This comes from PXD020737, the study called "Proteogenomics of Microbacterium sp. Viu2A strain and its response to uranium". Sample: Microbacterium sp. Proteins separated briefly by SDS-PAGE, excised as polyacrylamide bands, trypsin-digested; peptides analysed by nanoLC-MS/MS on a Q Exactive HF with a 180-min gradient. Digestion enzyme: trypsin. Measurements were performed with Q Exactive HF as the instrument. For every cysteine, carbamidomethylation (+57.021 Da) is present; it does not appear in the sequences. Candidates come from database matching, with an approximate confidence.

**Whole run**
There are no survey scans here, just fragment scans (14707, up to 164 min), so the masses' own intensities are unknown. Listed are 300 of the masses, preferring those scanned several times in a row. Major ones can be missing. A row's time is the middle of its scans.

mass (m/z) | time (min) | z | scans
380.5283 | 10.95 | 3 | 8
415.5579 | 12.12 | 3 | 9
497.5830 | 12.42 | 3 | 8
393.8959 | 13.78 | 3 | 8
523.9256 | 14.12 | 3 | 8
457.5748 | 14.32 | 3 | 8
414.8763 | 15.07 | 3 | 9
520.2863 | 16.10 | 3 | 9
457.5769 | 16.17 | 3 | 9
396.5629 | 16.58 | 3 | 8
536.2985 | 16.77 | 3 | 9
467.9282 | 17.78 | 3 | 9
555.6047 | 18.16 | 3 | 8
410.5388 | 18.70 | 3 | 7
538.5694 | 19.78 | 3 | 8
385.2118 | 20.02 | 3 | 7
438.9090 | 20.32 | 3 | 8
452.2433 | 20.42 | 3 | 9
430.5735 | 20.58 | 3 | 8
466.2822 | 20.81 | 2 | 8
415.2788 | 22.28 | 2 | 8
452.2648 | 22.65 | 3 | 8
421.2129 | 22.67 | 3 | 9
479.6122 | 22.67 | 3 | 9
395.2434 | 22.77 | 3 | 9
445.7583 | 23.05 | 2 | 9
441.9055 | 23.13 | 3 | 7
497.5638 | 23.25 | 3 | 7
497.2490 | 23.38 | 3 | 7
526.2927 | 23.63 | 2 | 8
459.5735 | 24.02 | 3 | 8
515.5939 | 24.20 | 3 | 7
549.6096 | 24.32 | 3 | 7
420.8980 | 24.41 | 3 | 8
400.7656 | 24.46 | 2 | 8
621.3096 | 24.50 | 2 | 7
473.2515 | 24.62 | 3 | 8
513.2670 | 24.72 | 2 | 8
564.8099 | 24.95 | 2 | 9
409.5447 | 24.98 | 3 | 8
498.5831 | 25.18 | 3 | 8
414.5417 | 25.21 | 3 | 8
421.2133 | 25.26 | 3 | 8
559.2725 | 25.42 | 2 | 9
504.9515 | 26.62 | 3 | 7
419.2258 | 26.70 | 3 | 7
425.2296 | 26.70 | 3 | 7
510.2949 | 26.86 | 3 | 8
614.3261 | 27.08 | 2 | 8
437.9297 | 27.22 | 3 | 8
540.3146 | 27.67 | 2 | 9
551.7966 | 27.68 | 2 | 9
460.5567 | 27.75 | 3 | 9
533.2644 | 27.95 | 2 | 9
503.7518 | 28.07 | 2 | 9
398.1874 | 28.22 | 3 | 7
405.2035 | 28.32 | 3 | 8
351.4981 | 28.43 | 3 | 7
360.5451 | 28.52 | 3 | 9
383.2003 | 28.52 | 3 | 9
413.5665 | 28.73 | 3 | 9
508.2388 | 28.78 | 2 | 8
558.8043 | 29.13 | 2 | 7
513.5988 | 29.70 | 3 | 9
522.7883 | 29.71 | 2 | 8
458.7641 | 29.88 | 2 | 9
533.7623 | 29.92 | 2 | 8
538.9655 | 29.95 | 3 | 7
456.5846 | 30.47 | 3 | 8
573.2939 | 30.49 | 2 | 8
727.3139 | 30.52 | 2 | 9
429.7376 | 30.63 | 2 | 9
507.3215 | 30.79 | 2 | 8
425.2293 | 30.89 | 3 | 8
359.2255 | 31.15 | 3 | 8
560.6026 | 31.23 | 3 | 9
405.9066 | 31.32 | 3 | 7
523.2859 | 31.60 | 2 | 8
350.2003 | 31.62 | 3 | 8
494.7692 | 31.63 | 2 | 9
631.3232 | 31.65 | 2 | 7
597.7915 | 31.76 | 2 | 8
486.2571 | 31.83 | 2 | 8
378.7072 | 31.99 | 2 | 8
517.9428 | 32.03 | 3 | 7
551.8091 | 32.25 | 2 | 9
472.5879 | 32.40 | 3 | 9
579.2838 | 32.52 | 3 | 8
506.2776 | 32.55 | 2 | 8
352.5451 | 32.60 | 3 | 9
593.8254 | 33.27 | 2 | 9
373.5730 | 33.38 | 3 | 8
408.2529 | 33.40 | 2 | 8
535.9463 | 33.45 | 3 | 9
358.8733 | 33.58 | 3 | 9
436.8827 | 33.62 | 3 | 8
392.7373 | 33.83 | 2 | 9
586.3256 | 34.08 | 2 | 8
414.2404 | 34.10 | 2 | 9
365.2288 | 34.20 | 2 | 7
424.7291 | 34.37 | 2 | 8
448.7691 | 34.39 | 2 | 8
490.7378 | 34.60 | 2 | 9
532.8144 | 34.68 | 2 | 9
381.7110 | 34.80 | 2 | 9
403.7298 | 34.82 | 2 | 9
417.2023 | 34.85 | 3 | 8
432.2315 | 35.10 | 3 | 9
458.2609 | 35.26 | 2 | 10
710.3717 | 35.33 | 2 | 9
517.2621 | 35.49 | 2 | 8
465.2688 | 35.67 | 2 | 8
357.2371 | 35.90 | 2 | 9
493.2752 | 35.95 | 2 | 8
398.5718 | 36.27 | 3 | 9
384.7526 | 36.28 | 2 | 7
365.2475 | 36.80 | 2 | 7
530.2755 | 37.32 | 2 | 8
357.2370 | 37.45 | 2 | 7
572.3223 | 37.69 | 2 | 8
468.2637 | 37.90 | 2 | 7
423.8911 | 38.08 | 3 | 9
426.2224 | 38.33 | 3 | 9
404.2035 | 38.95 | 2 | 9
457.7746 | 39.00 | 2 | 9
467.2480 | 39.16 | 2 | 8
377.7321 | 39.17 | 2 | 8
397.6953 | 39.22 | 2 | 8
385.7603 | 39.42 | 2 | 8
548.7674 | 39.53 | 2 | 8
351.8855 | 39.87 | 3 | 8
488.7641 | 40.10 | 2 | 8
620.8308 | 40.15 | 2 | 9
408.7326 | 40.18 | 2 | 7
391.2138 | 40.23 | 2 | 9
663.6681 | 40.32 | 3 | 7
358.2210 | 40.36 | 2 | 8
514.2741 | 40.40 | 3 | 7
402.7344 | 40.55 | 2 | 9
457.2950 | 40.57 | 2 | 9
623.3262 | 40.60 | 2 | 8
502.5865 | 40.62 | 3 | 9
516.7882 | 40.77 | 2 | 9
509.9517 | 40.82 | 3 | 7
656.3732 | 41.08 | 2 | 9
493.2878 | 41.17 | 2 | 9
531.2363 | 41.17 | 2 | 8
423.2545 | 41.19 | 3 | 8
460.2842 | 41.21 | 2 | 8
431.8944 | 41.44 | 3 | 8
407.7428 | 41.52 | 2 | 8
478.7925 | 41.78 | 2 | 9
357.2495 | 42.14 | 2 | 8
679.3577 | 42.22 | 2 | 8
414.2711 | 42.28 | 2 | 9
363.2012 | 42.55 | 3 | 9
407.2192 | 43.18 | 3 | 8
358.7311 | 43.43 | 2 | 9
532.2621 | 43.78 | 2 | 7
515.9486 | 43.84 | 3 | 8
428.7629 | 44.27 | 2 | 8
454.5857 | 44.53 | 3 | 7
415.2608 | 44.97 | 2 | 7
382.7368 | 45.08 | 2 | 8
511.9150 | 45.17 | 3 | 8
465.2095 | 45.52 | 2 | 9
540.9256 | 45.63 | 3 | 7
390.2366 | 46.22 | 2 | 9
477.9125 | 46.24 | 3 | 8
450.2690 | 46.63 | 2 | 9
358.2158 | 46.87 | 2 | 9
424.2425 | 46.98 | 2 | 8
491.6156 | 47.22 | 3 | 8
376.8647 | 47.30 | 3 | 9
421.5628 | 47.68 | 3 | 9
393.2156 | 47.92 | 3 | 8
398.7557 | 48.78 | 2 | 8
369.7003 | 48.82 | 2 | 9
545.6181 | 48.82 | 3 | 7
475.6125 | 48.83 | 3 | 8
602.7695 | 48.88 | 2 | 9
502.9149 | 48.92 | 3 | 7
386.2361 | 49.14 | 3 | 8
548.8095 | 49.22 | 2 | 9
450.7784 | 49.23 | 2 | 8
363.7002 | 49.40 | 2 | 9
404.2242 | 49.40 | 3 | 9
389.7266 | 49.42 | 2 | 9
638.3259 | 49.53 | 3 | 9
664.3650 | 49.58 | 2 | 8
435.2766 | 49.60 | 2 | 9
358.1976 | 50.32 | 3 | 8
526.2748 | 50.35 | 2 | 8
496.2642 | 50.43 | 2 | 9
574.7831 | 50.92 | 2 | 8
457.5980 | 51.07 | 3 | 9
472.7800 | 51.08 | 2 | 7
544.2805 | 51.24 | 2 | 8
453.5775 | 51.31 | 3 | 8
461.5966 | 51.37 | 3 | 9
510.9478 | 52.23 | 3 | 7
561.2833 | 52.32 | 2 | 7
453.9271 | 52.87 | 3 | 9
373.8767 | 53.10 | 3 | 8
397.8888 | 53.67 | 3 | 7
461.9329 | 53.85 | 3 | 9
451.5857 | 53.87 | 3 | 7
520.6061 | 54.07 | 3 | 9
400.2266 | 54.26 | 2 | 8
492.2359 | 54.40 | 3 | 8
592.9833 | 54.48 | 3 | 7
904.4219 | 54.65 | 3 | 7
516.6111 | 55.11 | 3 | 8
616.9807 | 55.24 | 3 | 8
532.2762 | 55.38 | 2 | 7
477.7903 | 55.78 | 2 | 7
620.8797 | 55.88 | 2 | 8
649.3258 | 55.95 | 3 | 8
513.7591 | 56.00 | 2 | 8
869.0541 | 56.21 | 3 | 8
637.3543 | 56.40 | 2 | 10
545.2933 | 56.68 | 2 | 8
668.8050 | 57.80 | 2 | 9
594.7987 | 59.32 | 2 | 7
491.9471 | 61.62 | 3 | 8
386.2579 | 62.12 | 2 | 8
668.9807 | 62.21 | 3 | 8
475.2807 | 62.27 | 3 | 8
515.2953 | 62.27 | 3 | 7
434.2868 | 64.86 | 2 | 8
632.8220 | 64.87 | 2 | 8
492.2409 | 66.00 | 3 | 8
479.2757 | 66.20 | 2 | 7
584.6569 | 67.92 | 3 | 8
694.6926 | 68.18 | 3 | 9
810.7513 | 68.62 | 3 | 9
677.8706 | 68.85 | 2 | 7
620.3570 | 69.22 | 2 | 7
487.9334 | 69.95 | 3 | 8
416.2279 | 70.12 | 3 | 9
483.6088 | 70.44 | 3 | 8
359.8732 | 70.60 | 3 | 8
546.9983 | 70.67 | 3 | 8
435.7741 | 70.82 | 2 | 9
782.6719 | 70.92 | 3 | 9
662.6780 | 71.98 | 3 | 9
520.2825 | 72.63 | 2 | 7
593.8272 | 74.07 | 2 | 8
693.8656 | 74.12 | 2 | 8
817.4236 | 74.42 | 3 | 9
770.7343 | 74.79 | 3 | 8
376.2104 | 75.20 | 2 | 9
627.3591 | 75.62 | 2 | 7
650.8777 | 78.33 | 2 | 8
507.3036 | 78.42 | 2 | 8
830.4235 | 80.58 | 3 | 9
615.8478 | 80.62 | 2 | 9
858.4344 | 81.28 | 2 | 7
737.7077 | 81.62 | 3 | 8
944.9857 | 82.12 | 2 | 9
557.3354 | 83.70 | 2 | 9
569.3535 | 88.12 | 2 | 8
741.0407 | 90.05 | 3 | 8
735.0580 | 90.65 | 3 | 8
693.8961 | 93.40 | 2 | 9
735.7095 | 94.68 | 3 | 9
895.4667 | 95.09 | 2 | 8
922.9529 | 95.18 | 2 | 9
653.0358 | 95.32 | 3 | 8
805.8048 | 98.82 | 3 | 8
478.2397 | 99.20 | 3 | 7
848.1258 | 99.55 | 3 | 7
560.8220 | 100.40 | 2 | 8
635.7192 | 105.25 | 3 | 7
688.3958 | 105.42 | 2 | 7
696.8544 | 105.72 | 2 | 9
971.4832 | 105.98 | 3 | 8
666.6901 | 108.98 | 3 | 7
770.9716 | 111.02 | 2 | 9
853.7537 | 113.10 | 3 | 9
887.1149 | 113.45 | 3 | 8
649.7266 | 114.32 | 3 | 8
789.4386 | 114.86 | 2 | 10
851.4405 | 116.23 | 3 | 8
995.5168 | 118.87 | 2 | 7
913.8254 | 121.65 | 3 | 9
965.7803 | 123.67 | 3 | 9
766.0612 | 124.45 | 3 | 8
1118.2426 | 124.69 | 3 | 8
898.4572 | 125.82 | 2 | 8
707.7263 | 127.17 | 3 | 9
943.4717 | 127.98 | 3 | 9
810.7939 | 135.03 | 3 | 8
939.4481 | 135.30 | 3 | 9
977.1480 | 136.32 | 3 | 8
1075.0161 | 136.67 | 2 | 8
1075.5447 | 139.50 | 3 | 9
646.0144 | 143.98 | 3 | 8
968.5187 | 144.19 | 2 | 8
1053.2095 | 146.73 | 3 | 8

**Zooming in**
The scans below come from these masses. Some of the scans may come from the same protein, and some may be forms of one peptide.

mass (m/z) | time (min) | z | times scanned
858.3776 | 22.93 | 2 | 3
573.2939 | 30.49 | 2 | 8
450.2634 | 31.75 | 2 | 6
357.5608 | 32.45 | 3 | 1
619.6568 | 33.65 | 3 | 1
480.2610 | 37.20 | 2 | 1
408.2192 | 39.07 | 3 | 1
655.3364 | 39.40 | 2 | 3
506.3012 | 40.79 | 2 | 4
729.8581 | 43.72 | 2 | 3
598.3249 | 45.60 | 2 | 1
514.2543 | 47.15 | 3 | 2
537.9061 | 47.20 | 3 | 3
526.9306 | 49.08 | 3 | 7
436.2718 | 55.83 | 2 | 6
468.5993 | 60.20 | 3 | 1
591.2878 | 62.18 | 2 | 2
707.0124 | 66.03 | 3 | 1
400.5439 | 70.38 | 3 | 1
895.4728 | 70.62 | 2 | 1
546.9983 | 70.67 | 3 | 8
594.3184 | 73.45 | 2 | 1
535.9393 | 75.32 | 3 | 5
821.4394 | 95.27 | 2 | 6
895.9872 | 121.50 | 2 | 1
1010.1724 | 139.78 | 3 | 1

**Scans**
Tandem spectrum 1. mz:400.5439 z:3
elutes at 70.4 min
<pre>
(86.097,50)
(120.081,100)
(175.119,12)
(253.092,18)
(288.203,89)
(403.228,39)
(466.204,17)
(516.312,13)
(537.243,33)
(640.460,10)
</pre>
Sequence: DHGGVAFIDLR
Reliability: 99%
Competing matches: n/a
Source protein: Aspartate--tRNA ligase (aspS, A0ACD4B8C9, Microbacterium maritypicum)
Fragment assignments: 175.12 = y1; 288.20 = y2; 403.23 = y3; 516.31 = y4; 253.09 = b2; 466.20 = b5; 537.24 = b6; 86.10 = immonium L/I; 120.08 = immonium F

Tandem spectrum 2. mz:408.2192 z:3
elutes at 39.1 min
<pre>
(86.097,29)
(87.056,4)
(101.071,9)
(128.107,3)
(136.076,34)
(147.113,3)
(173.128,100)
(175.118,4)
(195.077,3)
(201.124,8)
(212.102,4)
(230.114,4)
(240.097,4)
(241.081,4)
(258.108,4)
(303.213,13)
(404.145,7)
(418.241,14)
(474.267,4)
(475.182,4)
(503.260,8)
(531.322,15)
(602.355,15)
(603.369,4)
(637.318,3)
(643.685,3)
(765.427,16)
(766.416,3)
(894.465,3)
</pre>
Sequence: SLQEYALDRK
Reliability: 99%
Competing matches: n/a
Source protein: Carbamoyl phosphate synthase large chain (carB, A0AAJ5VEA5, Microbacterium maritypicum)
Fragment assignments: 147.11 = y1; 303.21 = y2; 418.24 = y3; 531.32 = y4; 602.36 = y5; 765.43 = y6; 894.47 = y7; 201.12 = b2; 503.26 = y8-NH3^2; 173.13 = a2; 230.11 = internal-QE-CO; 240.10 = internal-QE-H2O; 258.11 = internal-QE; 86.10 = immonium L/I; 101.07 = immonium Q; 136.08 = immonium Y

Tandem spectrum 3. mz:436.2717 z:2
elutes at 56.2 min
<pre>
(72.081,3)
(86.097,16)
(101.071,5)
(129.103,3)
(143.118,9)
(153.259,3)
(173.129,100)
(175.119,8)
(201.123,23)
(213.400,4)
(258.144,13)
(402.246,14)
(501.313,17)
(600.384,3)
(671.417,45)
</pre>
Sequence: TVGIVGLGR
Reliability: 99%
Competing matches: n/a
Source protein: Phosphoglycerate dehydrogenase (serA, A0ACD4B1K4, Microbacterium maritypicum)
Fragment assignments: 175.12 = y1; 402.25 = y4; 501.31 = y5; 671.42 = y7; 201.12 = b2; 258.14 = b3; 173.13 = a2; 72.08 = immonium V; 86.10 = immonium L/I

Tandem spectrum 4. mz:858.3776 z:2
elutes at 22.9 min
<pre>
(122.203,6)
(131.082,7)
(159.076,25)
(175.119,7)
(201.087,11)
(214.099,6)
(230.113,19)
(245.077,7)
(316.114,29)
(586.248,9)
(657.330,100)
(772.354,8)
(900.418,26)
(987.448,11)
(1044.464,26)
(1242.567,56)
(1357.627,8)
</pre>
Sequence: SAAEDPTGSGADPEQQR
Reliability: 99%
Competing matches: n/a
Source protein: Phosphoenolpyruvate carboxylase (ppc, A0A4Y4BB56, Microbacterium maritypicum)
Fragment assignments: 175.12 = y1; 657.33 = y5; 772.35 = y6; 900.42 = y8; 987.45 = y9; 1044.46 = y10; 1242.57 = y12; 159.08 = b2; 230.11 = b3; 131.08 = a2; 201.09 = internal-AE; 245.08 = internal-ED; 316.11 = internal-AED

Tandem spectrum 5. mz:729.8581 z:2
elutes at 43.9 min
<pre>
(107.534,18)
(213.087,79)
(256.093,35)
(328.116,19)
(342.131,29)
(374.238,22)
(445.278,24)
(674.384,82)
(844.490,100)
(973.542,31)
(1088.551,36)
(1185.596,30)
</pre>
Sequence: ASDPDEGLTQANIK
Reliability: 99%
Competing matches: n/a
Source protein: RNA helicase (F6W70_05590, A0AAD3X5I7, Microbacterium maritypicum)
Fragment assignments: 374.24 = y3; 445.28 = y4; 674.38 = y6; 844.49 = y8; 973.54 = y9; 1088.55 = y10; 1185.60 = y11; 256.09 = b3-H2O; 213.09 = internal-DP; 328.12 = internal-DPD; 342.13 = internal-PDE

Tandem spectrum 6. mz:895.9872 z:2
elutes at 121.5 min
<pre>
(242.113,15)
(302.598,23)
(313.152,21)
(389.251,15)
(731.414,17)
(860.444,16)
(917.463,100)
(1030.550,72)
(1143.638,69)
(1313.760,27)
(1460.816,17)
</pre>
Sequence: SATAFGILLGEGIGDTIR
Reliability: 90%
Competing matches: n/a
Source protein: Flavodoxin-dependent (E)-4-hydroxy-3-methylbut-2-enyl-diphosphate synthase (ispG, A0ACD4B218, Microbacterium maritypicum)
Fragment assignments: 389.25 = y3; 731.41 = y7; 860.44 = y8; 917.46 = y9; 1030.55 = y10; 1143.64 = y11; 1313.76 = y13; 1460.82 = y14; 242.11 = b3-H2O; 313.15 = b4-H2O

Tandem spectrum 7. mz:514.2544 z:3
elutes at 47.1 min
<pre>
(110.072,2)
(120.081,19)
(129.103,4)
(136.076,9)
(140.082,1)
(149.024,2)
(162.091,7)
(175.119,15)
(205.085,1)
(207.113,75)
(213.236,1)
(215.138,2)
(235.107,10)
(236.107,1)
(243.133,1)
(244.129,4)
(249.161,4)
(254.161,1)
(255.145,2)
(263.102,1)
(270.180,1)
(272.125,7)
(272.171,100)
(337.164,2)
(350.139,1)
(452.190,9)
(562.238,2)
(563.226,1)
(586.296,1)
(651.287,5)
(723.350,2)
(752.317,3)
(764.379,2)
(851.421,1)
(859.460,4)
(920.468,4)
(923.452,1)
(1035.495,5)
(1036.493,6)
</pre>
Sequence: SFDGVIAQHAQDPR
Reliability: 99%
Competing matches: n/a
Source protein: Dihydroorotase (pyrC, A0AAD3X5H9, Microbacterium maritypicum)
Fragment assignments: 175.12 = y1; 272.17 = y2; 586.30 = y5; 723.35 = y6; 851.42 = y7; 235.11 = b2; 350.14 = b3; 254.16 = y2-H2O; 255.15 = y2-NH3; 207.11 = a2; 263.10 = internal-FD; 270.18 = internal-GVI; 272.13 = internal-DGV; 337.16 = internal-AQH; 452.19 = internal-HAQD; 110.07 = immonium H; 120.08 = immonium F

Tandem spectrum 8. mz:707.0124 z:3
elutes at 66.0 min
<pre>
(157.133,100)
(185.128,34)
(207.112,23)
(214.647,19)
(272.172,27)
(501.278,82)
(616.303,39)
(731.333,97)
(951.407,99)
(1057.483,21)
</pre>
Sequence: AIATAGHGIAASFGYDDGATPR
Reliability: 90%
Competing matches: n/a
Source protein: Isocitrate lyase/phosphoenolpyruvate mutase family protein (PWF71_09870, A0AAJ5SH37, Microbacterium maritypicum)
Fragment assignments: 272.17 = y2; 501.28 = y5; 616.30 = y6; 731.33 = y7; 185.13 = b2; 157.13 = a2

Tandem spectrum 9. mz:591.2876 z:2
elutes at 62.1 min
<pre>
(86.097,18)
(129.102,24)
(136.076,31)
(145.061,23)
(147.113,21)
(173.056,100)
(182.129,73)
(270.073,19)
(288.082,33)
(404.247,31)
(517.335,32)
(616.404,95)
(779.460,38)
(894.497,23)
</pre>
Sequence: DGDDYVLTGVK
Reliability: 99%
Competing matches: n/a
Source protein: Acyl-CoA dehydrogenase family protein (PWF71_15120, A0AAJ6AML4, Microbacterium maritypicum)
Fragment assignments: 147.11 = y1; 404.25 = y4; 517.34 = y5; 616.40 = y6; 779.46 = y7; 894.50 = y8; 173.06 = b2; 288.08 = b3; 129.10 = y1-H2O; 270.07 = b3-H2O; 145.06 = a2; 86.10 = immonium L/I; 136.08 = immonium Y

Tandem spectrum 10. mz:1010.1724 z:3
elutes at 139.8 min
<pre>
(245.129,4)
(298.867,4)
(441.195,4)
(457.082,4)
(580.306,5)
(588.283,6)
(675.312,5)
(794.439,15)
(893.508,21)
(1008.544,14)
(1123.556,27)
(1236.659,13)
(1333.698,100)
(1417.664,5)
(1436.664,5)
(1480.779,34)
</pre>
Sequence: ATIGNMSPEFGSTAAIFPIDDVTLEYLR
Reliability: 90%
Competing matches: n/a
Source protein: Aconitate hydratase A (F6W70_08850, A0AAD3X587, Microbacterium maritypicum)
Fragment assignments: 580.31 = y4; 794.44 = y6; 893.51 = y7; 1008.54 = y8; 1123.56 = y9; 1236.66 = y10; 1333.70 = y11; 1480.78 = y12; 588.28 = b6; 675.31 = b7; 1417.66 = b15-H2O; 245.13 = internal-FP; 441.20 = internal-PIDD

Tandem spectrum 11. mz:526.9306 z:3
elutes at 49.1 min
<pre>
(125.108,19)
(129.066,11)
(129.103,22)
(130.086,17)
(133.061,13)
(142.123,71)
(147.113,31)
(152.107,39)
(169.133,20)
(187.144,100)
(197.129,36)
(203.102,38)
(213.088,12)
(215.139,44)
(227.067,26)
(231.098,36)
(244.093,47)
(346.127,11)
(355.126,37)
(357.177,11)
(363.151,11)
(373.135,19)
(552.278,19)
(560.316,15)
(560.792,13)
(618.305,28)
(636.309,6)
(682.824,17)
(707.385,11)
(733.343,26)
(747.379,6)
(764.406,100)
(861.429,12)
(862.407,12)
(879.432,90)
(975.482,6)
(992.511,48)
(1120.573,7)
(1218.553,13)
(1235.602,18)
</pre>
Sequence: LTEDQLDGFRQEK
Reliability: 99%
Competing matches: n/a
Source protein: Pyruvate dehydrogenase (Acetyl-transferring), homodimeric type (aceE, A0ACD4BAR4, Microbacterium maritypicum)
Fragment assignments: 147.11 = y1; 560.32 = y4; 707.39 = y5; 764.41 = y6; 879.43 = y7; 992.51 = y8; 1120.57 = y9; 560.79 = y9^2; 1235.60 = y10; 618.31 = y10^2; 682.82 = y11^2; 733.34 = y12^2; 215.14 = b2; 129.10 = y1-H2O; 130.09 = y1-NH3; 747.38 = y6-NH3; 861.43 = y7-H2O; 862.41 = y7-NH3; 975.48 = y8-NH3; 552.28 = y9-NH3^2; 197.13 = b2-H2O; 187.14 = a2; 203.10 = internal-TE-CO; 213.09 = internal-TE-H2O; 231.10 = internal-TE; 244.09 = internal-DQ; 346.13 = internal-TED; 355.13 = internal-EDQ-H2O; 357.18 = internal-DQL; 373.14 = internal-EDQ

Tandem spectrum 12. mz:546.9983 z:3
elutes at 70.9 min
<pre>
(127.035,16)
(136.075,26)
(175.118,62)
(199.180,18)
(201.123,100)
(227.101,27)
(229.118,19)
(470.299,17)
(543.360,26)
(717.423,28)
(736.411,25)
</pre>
Sequence: ILKEVLPESSGVIVR
Reliability: 35%
Competing matches: n/a
Source protein: Ribonuclease E (F6W70_09845, A0AAD3X5V5, Microbacterium maritypicum), if the peptide is right
Fragment assignments: 175.12 = y1; 543.36 = y5; 717.42 = y7; 199.18 = a2; 470.30 = internal-LKEV

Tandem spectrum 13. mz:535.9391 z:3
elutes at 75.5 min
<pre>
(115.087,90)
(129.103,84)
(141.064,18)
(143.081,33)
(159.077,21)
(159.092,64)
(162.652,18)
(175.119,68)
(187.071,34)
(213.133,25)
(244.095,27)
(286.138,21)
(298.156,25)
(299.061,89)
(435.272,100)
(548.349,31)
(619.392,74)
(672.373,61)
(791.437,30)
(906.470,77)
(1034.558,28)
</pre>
Sequence: AANEWKDGDALFLR
Reliability: 99%
Competing matches: n/a
Source protein: Single-stranded DNA-binding protein (NMQ05_17920, A0ACD4B6E4, Microbacterium maritypicum)
Fragment assignments: 175.12 = y1; 435.27 = y3; 548.35 = y4; 619.39 = y5; 791.44 = y7; 906.47 = y8; 1034.56 = y9; 143.08 = b2; 115.09 = a2; 159.08 = internal-DA-CO; 187.07 = internal-DA; 159.09 = immonium W

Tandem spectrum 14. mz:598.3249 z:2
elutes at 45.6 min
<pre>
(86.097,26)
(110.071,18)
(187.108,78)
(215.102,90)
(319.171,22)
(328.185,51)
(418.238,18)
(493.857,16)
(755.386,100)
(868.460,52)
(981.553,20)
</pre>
Sequence: DVLLAEHVGSR
Reliability: 99%
Competing matches: n/a
Source protein: Dihydroorotase (pyrC, A0AAD3X5H9, Microbacterium maritypicum)
Fragment assignments: 319.17 = y3; 418.24 = y4; 755.39 = y7; 868.46 = y8; 981.55 = y9; 215.10 = b2; 328.19 = b3; 187.11 = a2; 86.10 = immonium L/I; 110.07 = immonium H

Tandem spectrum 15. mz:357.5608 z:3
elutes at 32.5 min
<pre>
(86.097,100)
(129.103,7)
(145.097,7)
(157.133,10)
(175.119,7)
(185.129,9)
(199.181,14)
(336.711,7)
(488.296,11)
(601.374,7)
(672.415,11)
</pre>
Sequence: LIATAIKNAR
Reliability: 90%
Competing matches: n/a
Source protein: 30S ribosomal protein S18 (rpsR, A0ACD4B6I2, Microbacterium maritypicum)
Fragment assignments: 175.12 = y1; 488.30 = y4; 601.37 = y5; 672.42 = y6; 336.71 = y6^2; 199.18 = a2; 157.13 = internal-IA-CO; 185.13 = internal-IA; 86.10 = immonium L/I

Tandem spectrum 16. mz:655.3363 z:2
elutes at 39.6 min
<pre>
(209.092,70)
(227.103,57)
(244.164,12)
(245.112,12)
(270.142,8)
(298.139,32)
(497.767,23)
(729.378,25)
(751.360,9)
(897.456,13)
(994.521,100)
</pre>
Sequence: [Acetyl]-TTAPPAPASTEPK
Reliability: 90%
Competing matches: n/a
Source protein: NCS2 family permease (NMQ05_05490, A0ACD4B9J7, Microbacterium maritypicum)
Fragment assignments: 244.16 = y2; 729.38 = y7; 897.46 = y9; 994.52 = y10; 497.77 = y10^2; 245.11 = b2; 227.10 = b2-H2O; 298.14 = b3-H2O; 270.14 = internal-TAP

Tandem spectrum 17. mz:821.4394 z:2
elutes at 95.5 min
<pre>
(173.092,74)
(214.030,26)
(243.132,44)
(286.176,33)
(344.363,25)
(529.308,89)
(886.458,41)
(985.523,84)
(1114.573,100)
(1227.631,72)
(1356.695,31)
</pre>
Sequence: TAIELEVDEIGPSLR
Reliability: 90%
Competing matches: n/a
Source protein: Single-stranded DNA-binding protein (NMQ05_17920, A0ACD4B6E4, Microbacterium maritypicum)
Fragment assignments: 529.31 = y5; 886.46 = y8; 985.52 = y9; 1114.57 = y10; 1356.70 = y12; 173.09 = b2; 286.18 = b3; 243.13 = internal-IE

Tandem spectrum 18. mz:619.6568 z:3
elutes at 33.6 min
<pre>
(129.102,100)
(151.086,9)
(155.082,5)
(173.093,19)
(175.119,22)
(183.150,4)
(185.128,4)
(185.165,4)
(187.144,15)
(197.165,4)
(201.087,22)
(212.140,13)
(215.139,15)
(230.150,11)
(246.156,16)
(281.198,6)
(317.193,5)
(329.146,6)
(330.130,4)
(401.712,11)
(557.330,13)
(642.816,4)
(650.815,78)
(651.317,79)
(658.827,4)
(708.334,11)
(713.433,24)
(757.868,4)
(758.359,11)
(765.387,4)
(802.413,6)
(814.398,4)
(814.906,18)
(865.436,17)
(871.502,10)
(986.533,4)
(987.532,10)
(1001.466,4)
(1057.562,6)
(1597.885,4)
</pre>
Sequence: KTLVDPNATDEAREAAR
Reliability: 99%
Competing matches: n/a
Source protein: Small ribosomal subunit protein uS14 (rpsN, A0A147F112, Microbacterium testaceum)
Fragment assignments: 175.12 = y1; 246.16 = y2; 317.19 = y3; 802.41 = y7; 401.71 = y7^2; 650.82 = y12^2; 708.33 = y13^2; 757.87 = y14^2; 814.40 = y15^2; 230.15 = b2; 557.33 = b5; 1001.47 = y9-NH3; 212.14 = b2-H2O; 651.32 = y12^2 M+1
Likely co-fragmented peptide: AEQAAAEEADSAPKIEAR/3 at m/z 619.64, with 201.09 = b2; 329.15 = b3; 713.43 = y6; 871.50 = y8; 986.53 = y9; 1057.56 = y10

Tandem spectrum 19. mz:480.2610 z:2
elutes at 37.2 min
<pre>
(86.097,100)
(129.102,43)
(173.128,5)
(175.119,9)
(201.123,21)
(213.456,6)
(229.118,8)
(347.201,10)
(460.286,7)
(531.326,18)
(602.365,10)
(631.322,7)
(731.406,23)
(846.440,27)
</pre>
Sequence: IDEAALATR
Reliability: 99%
Competing matches: n/a
Source protein: Phospho-2-dehydro-3-deoxyheptonate aldolase (F6W70_10415, A0A4Y4B7J5, Microbacterium maritypicum)
Fragment assignments: 175.12 = y1; 347.20 = y3; 460.29 = y4; 531.33 = y5; 602.37 = y6; 731.41 = y7; 846.44 = y8; 229.12 = b2; 201.12 = a2; 86.10 = immonium L/I

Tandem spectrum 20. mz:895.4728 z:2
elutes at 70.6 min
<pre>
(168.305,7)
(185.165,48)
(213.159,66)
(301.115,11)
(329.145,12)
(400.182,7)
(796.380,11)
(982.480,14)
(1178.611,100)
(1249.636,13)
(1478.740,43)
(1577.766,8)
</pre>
Sequence: VLVGGDAPVSVQSMTTTK
Reliability: 90%
Competing matches: n/a
Source protein: Flavodoxin-dependent (E)-4-hydroxy-3-methylbut-2-enyl-diphosphate synthase (ispG, A0ACD4B218, Microbacterium maritypicum)
Fragment assignments: 796.38 = y7; 982.48 = y9; 1178.61 = y11; 1249.64 = y12; 1478.74 = y15; 1577.77 = y16; 213.16 = b2; 185.17 = a2; 329.15 = internal-VGGD

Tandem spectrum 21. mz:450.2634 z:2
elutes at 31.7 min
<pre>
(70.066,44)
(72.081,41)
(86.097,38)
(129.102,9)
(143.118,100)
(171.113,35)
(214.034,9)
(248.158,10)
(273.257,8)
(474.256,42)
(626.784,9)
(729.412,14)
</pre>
Sequence: AVAALPETK
Reliability: 90%
Competing matches: n/a
Source protein: Isocitrate lyase/phosphoenolpyruvate mutase family protein (PWF71_09870, A0AAJ5SH37, Microbacterium maritypicum)
Fragment assignments: 248.16 = y2; 474.26 = y4; 729.41 = y7; 171.11 = b2; 129.10 = y1-H2O; 143.12 = a2; 70.07 = immonium P; 72.08 = immonium V; 86.10 = immonium L/I

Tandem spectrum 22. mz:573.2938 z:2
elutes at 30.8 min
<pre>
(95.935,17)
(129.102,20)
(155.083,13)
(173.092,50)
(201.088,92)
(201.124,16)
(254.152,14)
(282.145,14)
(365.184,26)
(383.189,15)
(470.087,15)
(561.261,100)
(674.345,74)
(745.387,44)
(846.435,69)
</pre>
Sequence: EAVTALGGDANK
Reliability: 90%
Competing matches: n/a
Source protein: Aconitate hydratase A (F6W70_08850, A0AAD3X587, Microbacterium maritypicum)
Fragment assignments: 561.26 = y6; 674.35 = y7; 745.39 = y8; 846.44 = y9; 201.09 = b2; 129.10 = y1-H2O; 282.15 = b3-H2O; 383.19 = b4-H2O; 173.09 = a2; 201.12 = internal-VT

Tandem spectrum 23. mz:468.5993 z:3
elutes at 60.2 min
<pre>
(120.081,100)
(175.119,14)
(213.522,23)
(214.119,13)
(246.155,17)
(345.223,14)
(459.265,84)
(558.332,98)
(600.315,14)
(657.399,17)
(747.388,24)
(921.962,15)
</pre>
Sequence: AMKPTAFVVNVAR
Reliability: 99%
Competing matches: n/a
Source protein: Phosphoglycerate dehydrogenase (serA, A0ACD4B1K4, Microbacterium maritypicum)
Fragment assignments: 175.12 = y1; 246.16 = y2; 345.22 = y3; 459.27 = y4; 558.33 = y5; 657.40 = y6; 600.32 = b6; 747.39 = b7; 214.12 = internal-VN; 120.08 = immonium F

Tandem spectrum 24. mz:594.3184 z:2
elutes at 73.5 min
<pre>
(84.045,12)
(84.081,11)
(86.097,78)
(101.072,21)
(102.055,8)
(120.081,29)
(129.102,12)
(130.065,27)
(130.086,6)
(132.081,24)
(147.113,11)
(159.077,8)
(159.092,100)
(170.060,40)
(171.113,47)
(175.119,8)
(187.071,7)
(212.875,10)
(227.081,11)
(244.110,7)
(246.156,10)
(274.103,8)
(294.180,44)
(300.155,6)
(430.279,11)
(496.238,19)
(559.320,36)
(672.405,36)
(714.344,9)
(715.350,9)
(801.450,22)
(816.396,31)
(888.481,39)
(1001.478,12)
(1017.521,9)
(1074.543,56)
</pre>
Sequence: IGESELEALAR
Reliability: 99%
Competing matches: n/a
Source protein: Leucine--tRNA ligase (leuS, A0A4Y4B777, Microbacterium maritypicum)
Fragment assignments: 175.12 = y1; 246.16 = y2; 430.28 = y4; 559.32 = y5; 672.41 = y6; 801.45 = y7; 888.48 = y8; 1017.52 = y9; 1074.54 = y10; 171.11 = b2; 300.16 = b3; 159.08 = internal-GE-CO; 187.07 = internal-GE; 274.10 = internal-GES; 84.05 = immonium E-H2O; 86.10 = immonium L/I; 102.06 = immonium E

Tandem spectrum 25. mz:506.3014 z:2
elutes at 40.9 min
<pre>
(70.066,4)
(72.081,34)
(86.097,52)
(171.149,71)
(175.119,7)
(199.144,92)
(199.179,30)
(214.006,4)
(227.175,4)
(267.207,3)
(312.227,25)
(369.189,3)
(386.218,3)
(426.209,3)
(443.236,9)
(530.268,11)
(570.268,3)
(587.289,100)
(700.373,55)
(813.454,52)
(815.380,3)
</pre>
Sequence: VVIIGSGPNR
Reliability: 99%
Competing matches: n/a
Source protein: Carbamoyl phosphate synthase large chain (carB, A0AAJ5VEA5, Microbacterium maritypicum)
Fragment assignments: 175.12 = y1; 386.22 = y3; 443.24 = y4; 530.27 = y5; 587.29 = y6; 700.37 = y7; 813.45 = y8; 199.14 = b2; 312.23 = b3; 369.19 = y3-NH3; 426.21 = y4-NH3; 570.27 = y6-NH3; 171.15 = a2; 199.18 = internal-II-CO; 227.18 = internal-II; 70.07 = immonium P; 72.08 = immonium V; 86.10 = immonium L/I

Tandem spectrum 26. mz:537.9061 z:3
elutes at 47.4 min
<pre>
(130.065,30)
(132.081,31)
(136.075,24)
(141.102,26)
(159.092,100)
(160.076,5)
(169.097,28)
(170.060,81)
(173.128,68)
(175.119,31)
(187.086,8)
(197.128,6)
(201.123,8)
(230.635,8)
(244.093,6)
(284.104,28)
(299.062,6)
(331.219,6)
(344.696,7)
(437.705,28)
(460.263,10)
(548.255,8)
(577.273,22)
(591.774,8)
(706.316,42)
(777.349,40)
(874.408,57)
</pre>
Sequence: WNESYEDIDERR
Reliability: 99%
Competing matches: n/a
Source protein: ABC transporter ATP-binding protein (NMQ05_08180, A0ACD4BAW6, Microbacterium maritypicum)
Fragment assignments: 175.12 = y1; 331.22 = y2; 460.26 = y3; 230.64 = y3^2; 344.70 = y5^2; 548.26 = y8^2; 591.77 = y9^2; 284.10 = b2-NH3; 136.08 = immonium Y; 159.09 = immonium W
Likely co-fragmented peptide: SIPAEESWR/2 at m/z 537.76, with 201.12 = b2; 577.27 = y4; 706.32 = y5; 777.35 = y6; 874.41 = y7

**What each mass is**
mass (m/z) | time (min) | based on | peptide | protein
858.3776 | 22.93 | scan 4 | SAAEDPTGSGADPEQQR | ppc
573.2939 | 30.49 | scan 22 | EAVTALGGDANK | Aconitate hydratase A (A0AAD3X587)
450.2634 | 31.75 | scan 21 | AVAALPETK | Isocitrate lyase/phosphoenolpyruvate mutase family protein (A0AAJ5SH37)
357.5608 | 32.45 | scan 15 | LIATAIKNAR | rpsR
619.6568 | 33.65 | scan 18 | KTLVDPNATDEAREAAR | rpsN
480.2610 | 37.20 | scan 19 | IDEAALATR | Phospho-2-dehydro-3-deoxyheptonate aldolase (A0A4Y4B7J5)
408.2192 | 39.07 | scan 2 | SLQEYALDRK | carB
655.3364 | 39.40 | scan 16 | [Acetyl]-TTAPPAPASTEPK | NCS2 family permease (A0ACD4B9J7)
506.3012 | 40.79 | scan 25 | VVIIGSGPNR | carB
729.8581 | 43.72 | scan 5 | ASDPDEGLTQANIK | RNA helicase (A0AAD3X5I7)
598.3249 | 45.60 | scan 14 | DVLLAEHVGSR | pyrC
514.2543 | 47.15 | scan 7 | SFDGVIAQHAQDPR | pyrC
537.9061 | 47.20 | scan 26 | WNESYEDIDERR | ABC transporter ATP-binding protein (A0ACD4BAW6)
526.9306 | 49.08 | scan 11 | LTEDQLDGFRQEK | aceE
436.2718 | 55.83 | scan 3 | TVGIVGLGR | serA
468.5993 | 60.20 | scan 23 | AMKPTAFVVNVAR | serA
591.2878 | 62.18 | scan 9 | DGDDYVLTGVK | Acyl-CoA dehydrogenase family protein (A0AAJ6AML4)
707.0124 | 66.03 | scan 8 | AIATAGHGIAASFGYDDGATPR | Isocitrate lyase/phosphoenolpyruvate mutase family protein (A0AAJ5SH37)
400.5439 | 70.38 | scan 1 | DHGGVAFIDLR | aspS
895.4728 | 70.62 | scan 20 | VLVGGDAPVSVQSMTTTK | ispG
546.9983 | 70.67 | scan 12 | ILKEVLPESSGVIVR (only a guess) | Ribonuclease E (A0AAD3X5V5), if the peptide is right
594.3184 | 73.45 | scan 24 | IGESELEALAR | leuS
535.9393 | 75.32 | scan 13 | AANEWKDGDALFLR | Single-stranded DNA-binding protein (A0ACD4B6E4)
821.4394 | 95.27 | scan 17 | TAIELEVDEIGPSLR | Single-stranded DNA-binding protein (A0ACD4B6E4)
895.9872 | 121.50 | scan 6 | SATAFGILLGEGIGDTIR | ispG
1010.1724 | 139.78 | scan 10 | ATIGNMSPEFGSTAAIFPIDDVTLEYLR | Aconitate hydratase A (A0AAD3X587)

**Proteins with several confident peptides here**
- Scans 2 and 25: 2 peptides of Carbamoyl phosphate synthase large chain (carB, A0AAJ5VEA5, Microbacterium maritypicum). These scans cover residues 555-564 and 1083-1092 of its 1095 residues.
- Scans 3 and 23: 2 peptides of Phosphoglycerate dehydrogenase (serA, A0ACD4B1K4, Microbacterium maritypicum). These scans cover residues 143-151 and 220-232 of its 534 residues.
- Scans 6 and 20: 2 peptides of Flavodoxin-dependent (E)-4-hydroxy-3-methylbut-2-enyl-diphosphate synthase (ispG, A0ACD4B218, Microbacterium maritypicum). These scans cover residues 29-46 and 230-247 of its 383 residues.
- Scans 7 and 14: 2 peptides of Dihydroorotase (pyrC, A0AAD3X5H9, Microbacterium maritypicum). These scans cover residues 170-183 and 216-226 of its 434 residues.
- Scans 8 and 21: 2 peptides of Isocitrate lyase/phosphoenolpyruvate mutase family protein (PWF71_09870, A0AAJ5SH37, Microbacterium maritypicum). These scans cover residues 33-63 of its 256 residues.
- Scans 10 and 22: 2 peptides of Aconitate hydratase A (F6W70_08850, A0AAD3X587, Microbacterium maritypicum). These scans cover residues 101-112 and 297-324 of its 944 residues.
- Scans 13 and 17: 2 peptides of Single-stranded DNA-binding protein (NMQ05_17920, A0ACD4B6E4, Microbacterium maritypicum). These scans cover residues 43-56 and 97-111 of its 171 residues.